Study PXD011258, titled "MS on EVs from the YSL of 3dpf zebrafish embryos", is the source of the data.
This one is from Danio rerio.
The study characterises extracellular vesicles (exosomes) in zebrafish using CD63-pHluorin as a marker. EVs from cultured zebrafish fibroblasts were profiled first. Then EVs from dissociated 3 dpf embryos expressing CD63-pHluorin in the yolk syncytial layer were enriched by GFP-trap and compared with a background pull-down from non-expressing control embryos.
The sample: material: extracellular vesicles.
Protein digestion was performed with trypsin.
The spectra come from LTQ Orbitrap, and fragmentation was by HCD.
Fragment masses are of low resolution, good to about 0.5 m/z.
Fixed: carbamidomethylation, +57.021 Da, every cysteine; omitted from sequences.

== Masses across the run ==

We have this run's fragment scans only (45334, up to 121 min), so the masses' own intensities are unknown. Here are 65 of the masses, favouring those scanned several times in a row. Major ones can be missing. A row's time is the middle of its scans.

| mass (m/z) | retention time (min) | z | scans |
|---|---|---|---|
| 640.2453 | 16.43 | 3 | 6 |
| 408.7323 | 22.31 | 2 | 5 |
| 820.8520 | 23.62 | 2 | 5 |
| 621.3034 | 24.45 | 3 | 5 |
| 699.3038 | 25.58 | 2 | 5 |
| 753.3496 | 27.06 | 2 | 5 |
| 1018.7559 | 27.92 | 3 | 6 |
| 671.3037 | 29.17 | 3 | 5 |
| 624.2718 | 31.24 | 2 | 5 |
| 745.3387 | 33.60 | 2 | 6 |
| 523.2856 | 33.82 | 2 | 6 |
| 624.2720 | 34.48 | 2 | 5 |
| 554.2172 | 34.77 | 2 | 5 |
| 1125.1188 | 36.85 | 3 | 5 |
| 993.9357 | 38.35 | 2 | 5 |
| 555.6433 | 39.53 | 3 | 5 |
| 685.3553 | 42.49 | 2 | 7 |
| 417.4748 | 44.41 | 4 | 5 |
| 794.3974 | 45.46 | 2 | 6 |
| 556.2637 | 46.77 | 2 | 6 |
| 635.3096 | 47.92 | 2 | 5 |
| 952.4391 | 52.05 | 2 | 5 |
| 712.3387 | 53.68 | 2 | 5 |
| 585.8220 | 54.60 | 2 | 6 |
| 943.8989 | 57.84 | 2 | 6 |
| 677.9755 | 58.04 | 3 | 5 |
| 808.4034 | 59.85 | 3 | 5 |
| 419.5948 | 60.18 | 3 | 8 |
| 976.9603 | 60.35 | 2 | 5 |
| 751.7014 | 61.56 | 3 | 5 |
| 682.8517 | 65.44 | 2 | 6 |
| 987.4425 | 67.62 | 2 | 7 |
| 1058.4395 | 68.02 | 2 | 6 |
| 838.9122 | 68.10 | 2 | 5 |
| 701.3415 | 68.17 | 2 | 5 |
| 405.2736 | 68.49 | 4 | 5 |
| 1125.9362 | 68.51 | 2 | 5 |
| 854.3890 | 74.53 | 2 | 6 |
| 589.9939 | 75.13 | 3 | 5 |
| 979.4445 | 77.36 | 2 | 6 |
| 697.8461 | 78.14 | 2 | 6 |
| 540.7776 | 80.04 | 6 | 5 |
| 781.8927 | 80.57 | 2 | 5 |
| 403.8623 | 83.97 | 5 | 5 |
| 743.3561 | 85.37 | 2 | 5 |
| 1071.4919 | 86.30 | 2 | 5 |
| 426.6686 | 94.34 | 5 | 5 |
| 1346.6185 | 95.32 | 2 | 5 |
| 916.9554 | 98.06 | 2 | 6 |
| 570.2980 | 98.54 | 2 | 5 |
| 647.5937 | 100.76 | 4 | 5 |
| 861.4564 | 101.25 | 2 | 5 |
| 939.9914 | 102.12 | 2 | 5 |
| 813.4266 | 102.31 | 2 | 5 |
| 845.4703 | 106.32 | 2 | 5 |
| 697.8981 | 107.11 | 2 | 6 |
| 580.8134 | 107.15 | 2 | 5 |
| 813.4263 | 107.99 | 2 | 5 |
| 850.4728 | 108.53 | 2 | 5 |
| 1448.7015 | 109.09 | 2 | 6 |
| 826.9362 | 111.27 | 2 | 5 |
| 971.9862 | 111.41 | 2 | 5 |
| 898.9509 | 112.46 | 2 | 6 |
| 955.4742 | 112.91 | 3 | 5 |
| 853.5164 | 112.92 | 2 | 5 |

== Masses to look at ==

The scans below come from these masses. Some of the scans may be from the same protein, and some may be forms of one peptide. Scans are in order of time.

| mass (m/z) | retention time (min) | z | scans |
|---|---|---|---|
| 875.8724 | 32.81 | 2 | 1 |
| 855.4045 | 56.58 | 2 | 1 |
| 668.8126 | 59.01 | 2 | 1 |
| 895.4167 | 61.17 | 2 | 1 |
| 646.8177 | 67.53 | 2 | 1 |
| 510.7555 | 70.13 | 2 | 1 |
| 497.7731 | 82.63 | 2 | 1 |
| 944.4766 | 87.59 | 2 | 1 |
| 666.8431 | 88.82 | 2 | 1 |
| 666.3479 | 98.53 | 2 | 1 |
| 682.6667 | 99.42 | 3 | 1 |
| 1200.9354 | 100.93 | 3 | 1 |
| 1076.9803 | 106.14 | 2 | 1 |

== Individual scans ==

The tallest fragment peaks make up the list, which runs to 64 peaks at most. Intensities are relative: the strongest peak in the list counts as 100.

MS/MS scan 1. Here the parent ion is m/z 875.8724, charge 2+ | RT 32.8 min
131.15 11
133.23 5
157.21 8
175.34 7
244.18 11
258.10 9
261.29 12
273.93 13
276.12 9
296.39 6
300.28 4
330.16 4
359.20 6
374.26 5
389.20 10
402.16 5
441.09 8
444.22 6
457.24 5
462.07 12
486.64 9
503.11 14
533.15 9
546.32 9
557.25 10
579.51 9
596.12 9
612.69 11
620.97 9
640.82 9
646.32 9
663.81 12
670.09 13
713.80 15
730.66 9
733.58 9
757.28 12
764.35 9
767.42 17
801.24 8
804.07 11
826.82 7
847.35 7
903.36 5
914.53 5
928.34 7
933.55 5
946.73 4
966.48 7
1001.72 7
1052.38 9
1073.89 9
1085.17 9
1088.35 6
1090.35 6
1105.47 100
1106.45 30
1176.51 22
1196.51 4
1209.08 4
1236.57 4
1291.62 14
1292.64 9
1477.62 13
Peak labels:
276.12 y2
764.35 y6
1105.47 y9
1176.51 y10
1291.62 y11
1477.62 y13
389.20 b3
646.32 b6
258.10 y2-H2O
557.25 b5-H2O
1106.45 y9 13C
1292.64 y11 13C
Proposed sequence: ICDADAPEDQCTVTR
Chance of being right: 0.99
Source protein: Lysosomal cobalamin transport escort protein LMBD1 (lmbrd1, Q5PR61)

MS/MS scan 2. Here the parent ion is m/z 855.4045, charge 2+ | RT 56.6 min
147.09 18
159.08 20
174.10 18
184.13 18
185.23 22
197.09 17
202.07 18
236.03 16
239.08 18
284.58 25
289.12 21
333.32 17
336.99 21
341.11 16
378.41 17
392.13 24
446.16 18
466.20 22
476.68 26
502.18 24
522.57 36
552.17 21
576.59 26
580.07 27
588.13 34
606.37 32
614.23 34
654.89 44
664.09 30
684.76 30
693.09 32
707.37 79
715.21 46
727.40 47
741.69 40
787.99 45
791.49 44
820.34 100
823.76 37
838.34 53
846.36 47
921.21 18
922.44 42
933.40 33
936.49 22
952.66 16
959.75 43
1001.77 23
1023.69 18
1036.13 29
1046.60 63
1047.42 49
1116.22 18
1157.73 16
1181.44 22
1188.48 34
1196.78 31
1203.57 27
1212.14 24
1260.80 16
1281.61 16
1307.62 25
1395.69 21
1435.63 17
Peak labels:
147.09 y1
606.37 y6
707.37 y7
820.34 y8
933.40 y9
1046.60 y10
1307.62 y12
202.07 b2
664.09 b6
184.13 b2-H2O
185.23 b2-NH3
174.10 a2
846.36 parent-H2O++
1047.42 y10 13C
Proposed sequence: NSNSCTLILTEGDSAK
Chance of being right: 0.98
Source protein: a variant or close relative of DNA topoisomerase 2 (top2b, Q1LUT2)

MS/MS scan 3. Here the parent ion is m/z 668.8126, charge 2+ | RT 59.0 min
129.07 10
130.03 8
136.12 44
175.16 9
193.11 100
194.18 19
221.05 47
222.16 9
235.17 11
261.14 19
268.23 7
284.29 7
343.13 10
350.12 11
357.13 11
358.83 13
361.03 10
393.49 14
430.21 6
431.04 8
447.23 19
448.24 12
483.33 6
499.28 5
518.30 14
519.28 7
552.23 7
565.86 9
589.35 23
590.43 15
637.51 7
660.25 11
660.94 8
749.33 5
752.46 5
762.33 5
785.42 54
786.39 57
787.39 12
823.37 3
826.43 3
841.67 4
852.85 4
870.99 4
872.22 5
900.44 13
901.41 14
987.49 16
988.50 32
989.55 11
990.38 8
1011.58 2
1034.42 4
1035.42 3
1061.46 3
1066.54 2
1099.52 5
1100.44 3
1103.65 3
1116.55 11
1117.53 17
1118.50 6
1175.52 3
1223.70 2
Peak labels:
261.14 y2
447.23 y3
518.30 y4
589.35 y5
785.42 y7
393.49 y7++
900.44 y8
987.49 y9
1116.55 y10
221.05 b2
350.12 b3
552.23 b5
129.07 y1-H2O
430.21 y3-NH3
1099.52 y10-NH3
193.11 a2
136.12 immonium Y
1100.44 y10-NH3 13C
Proposed sequence: GYESDPVAAWNK
Chance of being right: 0.99
Source protein: DNA topoisomerase 2 (top2b, Q1LUT2)

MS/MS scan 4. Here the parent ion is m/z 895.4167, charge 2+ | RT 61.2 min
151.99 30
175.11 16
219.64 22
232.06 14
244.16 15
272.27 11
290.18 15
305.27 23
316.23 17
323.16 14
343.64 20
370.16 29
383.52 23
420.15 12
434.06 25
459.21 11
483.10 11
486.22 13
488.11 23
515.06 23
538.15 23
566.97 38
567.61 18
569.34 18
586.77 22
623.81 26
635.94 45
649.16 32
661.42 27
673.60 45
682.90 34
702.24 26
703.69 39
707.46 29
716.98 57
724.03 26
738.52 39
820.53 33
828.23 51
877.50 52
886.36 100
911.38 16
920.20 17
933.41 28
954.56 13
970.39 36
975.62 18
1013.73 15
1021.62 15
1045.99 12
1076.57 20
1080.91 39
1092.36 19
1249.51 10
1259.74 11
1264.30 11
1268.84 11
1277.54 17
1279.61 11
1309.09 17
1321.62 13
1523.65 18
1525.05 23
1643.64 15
Peak labels:
305.27 y3
420.15 y4
707.46 y7
820.53 y8
933.41 y9
1523.65 y14
483.10 b4
970.39 b8
1643.64 b15
459.21 y5-H2O
151.99 a1
886.36 parent-H2O++
Proposed sequence: (ac)-HSSECTLILTEGDSAK
Chance of being right: 0.70
Other candidates: something else (0.30)
Source protein: DNA topoisomerase 2 (top2b, Q1LUT2), if the peptide is right

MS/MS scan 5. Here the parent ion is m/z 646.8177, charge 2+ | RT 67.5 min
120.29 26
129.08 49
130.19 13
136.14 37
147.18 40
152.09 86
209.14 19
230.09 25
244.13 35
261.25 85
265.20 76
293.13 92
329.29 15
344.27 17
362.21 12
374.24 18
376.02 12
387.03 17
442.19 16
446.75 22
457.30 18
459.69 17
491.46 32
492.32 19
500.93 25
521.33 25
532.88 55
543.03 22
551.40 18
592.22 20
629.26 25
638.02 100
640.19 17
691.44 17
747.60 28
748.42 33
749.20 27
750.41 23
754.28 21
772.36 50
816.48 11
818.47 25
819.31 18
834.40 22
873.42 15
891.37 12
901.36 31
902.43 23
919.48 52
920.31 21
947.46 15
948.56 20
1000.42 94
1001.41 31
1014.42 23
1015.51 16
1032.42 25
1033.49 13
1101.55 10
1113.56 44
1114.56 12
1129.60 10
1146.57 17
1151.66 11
Peak labels:
147.18 y1
261.25 y2
374.24 y3
521.33 y4
750.41 y6
457.30 y7++
1000.42 y8
500.93 y8++
1113.56 y9
293.13 b2
329.29 b5++
772.36 b6
919.48 b7
1032.42 b8
1146.57 b9
129.08 y1-H2O
244.13 y2-NH3
362.21 b3-H2O
754.28 b6-H2O
901.36 b7-H2O
1014.42 b8-H2O
1129.60 b9-NH3
152.09 a1
265.20 a2
638.02 parent-H2O++
136.14 immonium Y
920.31 b7 13C
1001.41 y8 13C
1033.49 b8 13C
1114.56 y9 13C
Proposed sequence: (ac)-HLSYNDFINK
Chance of being right: 0.55
Other candidates: something else (0.45)
Source protein: DNA topoisomerase 2 (top2b, Q1LUT2), if the peptide is right

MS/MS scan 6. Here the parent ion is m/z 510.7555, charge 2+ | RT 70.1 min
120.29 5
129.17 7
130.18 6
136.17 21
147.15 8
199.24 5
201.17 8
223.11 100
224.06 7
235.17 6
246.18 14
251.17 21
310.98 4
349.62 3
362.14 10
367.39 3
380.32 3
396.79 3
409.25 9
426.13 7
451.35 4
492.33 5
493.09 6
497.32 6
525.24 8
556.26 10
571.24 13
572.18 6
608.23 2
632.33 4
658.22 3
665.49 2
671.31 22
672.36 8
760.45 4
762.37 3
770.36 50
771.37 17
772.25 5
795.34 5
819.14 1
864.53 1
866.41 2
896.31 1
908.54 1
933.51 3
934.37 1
Peak labels:
147.15 y1
246.18 y2
409.25 y3
556.26 y4
671.31 y5
770.36 y6
933.51 y7
251.17 b2
129.17 y1-H2O
223.11 a2
136.17 immonium Y
672.36 y5 13C
771.37 y6 13C
934.37 y7 13C
Proposed sequence: SYVDFYVK
Chance of being right: 0.99
Source protein: DNA topoisomerase 2 (top2b, Q1LUT2)

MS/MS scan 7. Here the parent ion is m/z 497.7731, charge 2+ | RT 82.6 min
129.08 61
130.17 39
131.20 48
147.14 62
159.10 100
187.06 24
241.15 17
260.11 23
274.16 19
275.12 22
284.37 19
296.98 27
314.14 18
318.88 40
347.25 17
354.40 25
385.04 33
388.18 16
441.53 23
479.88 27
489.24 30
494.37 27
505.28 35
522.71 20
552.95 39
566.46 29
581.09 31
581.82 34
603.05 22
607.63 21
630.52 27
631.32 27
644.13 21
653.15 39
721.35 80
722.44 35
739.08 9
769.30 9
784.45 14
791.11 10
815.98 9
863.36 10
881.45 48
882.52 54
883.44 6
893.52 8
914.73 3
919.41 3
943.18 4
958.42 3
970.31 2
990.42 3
Peak labels:
147.14 y1
260.11 y2
347.25 y3
494.37 y4
607.63 y5
721.35 y6
881.45 y7
441.53 y7++
274.16 b2
388.18 b3
129.08 y1-H2O
863.36 y7-H2O
722.44 y6 13C
Proposed sequence: LCNIFSLK
Chance of being right: 0.99
Source protein: DNA topoisomerase 2 (top2b, Q1LUT2)

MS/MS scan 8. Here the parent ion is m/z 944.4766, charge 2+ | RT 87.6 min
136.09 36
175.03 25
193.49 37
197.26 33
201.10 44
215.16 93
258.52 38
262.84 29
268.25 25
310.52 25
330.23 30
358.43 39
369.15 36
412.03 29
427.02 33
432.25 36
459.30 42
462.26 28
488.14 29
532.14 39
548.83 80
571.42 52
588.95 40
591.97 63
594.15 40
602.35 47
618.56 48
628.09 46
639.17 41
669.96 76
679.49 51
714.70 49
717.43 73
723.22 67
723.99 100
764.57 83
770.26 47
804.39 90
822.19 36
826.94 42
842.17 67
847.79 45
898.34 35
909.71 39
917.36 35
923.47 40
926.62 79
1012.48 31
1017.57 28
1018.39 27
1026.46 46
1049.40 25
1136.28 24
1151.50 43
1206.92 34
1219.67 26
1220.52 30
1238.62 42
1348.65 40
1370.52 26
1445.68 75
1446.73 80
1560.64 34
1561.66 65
Peak labels:
432.25 y4
717.43 y6
804.39 y7
917.36 y8
459.30 y8++
1219.67 y11
1348.65 y12
1445.68 y13
1560.64 y14
215.16 b2
1446.73 y13 13C
Proposed sequence: ITIDPESNTISVWNNGK
Chance of being right: 0.99
Source protein: DNA topoisomerase 2 (top2b, Q1LUT2)

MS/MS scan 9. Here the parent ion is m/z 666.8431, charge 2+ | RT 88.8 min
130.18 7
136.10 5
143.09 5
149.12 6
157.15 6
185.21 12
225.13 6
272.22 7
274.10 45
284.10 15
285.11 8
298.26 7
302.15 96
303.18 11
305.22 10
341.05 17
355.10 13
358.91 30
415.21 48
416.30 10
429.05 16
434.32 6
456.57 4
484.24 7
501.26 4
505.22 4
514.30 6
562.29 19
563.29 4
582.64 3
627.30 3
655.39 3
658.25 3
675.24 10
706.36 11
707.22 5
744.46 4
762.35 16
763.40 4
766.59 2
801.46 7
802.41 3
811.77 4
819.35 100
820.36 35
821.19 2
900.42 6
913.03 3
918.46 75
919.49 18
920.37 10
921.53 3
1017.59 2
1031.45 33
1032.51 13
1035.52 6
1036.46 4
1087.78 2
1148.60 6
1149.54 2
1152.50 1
Peak labels:
305.22 y3
434.32 y4
505.22 y5
562.29 y6
675.24 y7
762.35 y8
819.35 y9
918.46 y10
1031.45 y11
302.15 b2
415.21 b3
514.30 b4
130.18 y1-NH3
744.46 y8-H2O
801.46 y9-H2O
900.42 y10-H2O
284.10 b2-H2O
274.10 a2
416.30 b3 13C
563.29 y6 13C
763.40 y8 13C
820.36 y9 13C
919.49 y10 13C
1032.51 y11 13C
Proposed sequence: DWLVGSLGAESAK
Chance of being right: 0.99
Source protein: DNA topoisomerase 2 (top2b, Q1LUT2)

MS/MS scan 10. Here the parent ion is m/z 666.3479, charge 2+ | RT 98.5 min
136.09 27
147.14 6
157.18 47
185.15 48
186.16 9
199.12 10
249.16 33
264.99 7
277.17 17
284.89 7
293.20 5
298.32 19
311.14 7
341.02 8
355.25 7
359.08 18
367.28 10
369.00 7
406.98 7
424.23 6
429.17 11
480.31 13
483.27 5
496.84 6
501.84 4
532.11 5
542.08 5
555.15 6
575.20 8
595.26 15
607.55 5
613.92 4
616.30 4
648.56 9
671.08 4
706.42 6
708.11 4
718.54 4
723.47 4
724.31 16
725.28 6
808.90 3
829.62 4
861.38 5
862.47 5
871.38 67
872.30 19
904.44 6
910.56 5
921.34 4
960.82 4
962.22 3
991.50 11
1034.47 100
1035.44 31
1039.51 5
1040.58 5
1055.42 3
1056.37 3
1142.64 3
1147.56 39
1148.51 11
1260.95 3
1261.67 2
Peak labels:
147.14 y1
367.28 y3
480.31 y4
595.26 y5
724.31 y6
871.38 y7
1034.47 y8
1147.56 y9
185.15 b2
293.20 y2-NH3
706.42 y6-H2O
157.18 a2
298.32 b3 or y5++
136.09 immonium Y
725.28 y6 13C
872.30 y7 13C
1035.44 y8 13C
1148.51 y9 13C
Proposed sequence: AIIYFEDLGYK
Chance of being right: 0.99
Source protein: Broad substrate specificity ATP-binding cassette transporter ABCG2c isoform X1 (abcg2c, A0A8M2B3F2)

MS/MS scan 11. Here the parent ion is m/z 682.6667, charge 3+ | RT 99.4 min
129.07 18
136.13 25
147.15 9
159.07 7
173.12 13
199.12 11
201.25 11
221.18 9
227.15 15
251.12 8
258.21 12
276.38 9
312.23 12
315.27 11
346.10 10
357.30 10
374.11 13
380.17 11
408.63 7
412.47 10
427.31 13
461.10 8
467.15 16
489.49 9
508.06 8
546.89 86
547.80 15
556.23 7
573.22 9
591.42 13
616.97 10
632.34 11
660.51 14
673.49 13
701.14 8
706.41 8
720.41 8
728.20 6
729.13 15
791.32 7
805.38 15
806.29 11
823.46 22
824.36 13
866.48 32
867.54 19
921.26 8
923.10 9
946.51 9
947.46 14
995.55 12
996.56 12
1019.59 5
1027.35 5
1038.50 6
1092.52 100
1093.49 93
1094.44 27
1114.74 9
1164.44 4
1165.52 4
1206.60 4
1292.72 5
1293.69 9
Peak labels:
147.15 y1
461.10 y3
866.48 y6
995.55 y7
1092.52 y8
546.89 y8++
1292.72 y10
357.30 b3
591.42 b5
729.13 b12++
427.31 b4-NH3
823.46 b7-H2O
258.21 b2 or y2-NH3
573.22 b5-H2O or y4-NH3
136.13 immonium Y
159.07 immonium W
824.36 b7-H2O 13C
867.54 y6 13C
Proposed sequence: QEVSFYSIPEFEEWKK
Chance of being right: 0.99
Source protein: DNA topoisomerase 2 (top2b, Q1LUT2)

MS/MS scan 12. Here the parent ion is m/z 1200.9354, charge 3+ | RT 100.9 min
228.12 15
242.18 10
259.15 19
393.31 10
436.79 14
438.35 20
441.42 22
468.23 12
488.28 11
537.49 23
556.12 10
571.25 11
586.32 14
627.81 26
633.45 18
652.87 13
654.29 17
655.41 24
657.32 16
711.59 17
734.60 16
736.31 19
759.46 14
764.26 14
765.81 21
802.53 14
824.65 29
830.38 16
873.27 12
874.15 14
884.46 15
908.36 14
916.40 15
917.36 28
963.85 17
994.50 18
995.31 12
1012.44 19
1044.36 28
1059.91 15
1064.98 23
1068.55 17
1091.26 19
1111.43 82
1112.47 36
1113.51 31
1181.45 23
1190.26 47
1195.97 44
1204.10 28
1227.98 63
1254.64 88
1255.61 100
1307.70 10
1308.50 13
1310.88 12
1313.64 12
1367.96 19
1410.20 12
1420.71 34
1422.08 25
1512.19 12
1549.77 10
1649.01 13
Peak labels:
916.40 y8
1254.64 y11
627.81 y11++
1012.44 b9
1111.43 b10
1307.70 b12
654.29 b12++
1420.71 b13
824.65 b15++
242.18 y2-H2O
655.41 y6-H2O
657.32 b6-H2O
994.50 b9-H2O
1091.26 y19++ or y29+++
995.31 b9-H2O 13C
1112.47 b10 13C
Proposed sequence: SIEETDHAEVPVIQVQAEEEIPLQENGEVQLK
Chance of being right: 0.90
Source protein: Choline transporter-like protein 2 (slc44a2, A0A8M2BD93)

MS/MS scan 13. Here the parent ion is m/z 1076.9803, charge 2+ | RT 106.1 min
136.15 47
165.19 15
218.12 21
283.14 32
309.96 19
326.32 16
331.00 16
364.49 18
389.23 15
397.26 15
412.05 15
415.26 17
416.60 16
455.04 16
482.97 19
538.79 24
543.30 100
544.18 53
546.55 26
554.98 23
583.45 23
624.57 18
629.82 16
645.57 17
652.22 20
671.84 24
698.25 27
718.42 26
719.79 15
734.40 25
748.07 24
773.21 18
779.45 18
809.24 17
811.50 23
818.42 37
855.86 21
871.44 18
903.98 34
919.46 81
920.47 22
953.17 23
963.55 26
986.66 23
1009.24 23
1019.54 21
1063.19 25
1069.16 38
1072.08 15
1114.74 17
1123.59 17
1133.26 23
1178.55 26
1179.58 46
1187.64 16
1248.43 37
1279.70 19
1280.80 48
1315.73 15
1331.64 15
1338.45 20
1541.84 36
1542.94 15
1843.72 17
Peak labels:
218.12 y2
543.30 y5
818.42 y7
919.46 y8
1178.55 y10
1279.70 y11
1541.84 y13
283.14 a2
920.47 y8 13C
1542.94 y13 13C
Proposed sequence: YFDGEDFTCVTFQPDLAK
Chance of being right: 0.99
Source protein: DNA topoisomerase 2 (top2b, Q1LUT2)

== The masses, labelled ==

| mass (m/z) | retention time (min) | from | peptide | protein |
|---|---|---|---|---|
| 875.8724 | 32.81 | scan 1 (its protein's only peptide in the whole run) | ICDADAPEDQCTVTR | lmbrd1 (rests on one peptide) |
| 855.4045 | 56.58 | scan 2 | NSNSCTLILTEGDSAK | a variant or close relative of top2b |
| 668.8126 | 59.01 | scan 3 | GYESDPVAAWNK | top2b |
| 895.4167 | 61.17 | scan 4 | (ac)-HSSECTLILTEGDSAK (uncertain) | top2b, if the peptide is right |
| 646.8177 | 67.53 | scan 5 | (ac)-HLSYNDFINK (uncertain) | top2b, if the peptide is right |
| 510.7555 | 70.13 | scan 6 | SYVDFYVK | top2b |
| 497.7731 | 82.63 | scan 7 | LCNIFSLK | top2b |
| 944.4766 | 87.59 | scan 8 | ITIDPESNTISVWNNGK | top2b |
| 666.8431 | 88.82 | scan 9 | DWLVGSLGAESAK | top2b |
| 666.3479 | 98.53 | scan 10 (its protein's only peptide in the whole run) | AIIYFEDLGYK | abcg2c (rests on one peptide) |
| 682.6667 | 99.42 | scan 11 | QEVSFYSIPEFEEWKK | top2b |
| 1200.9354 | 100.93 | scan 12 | SIEETDHAEVPVIQVQAEEEIPLQENGEVQLK | slc44a2 |
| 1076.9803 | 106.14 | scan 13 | YFDGEDFTCVTFQPDLAK | top2b |

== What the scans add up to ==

- Scans 2, 3, 6, 7, 8, 9, 11 and 13: 8 peptides of DNA topoisomerase 2 (top2b, Q1LUT2) or of its close relatives. Scans 4 and 5 may belong here too.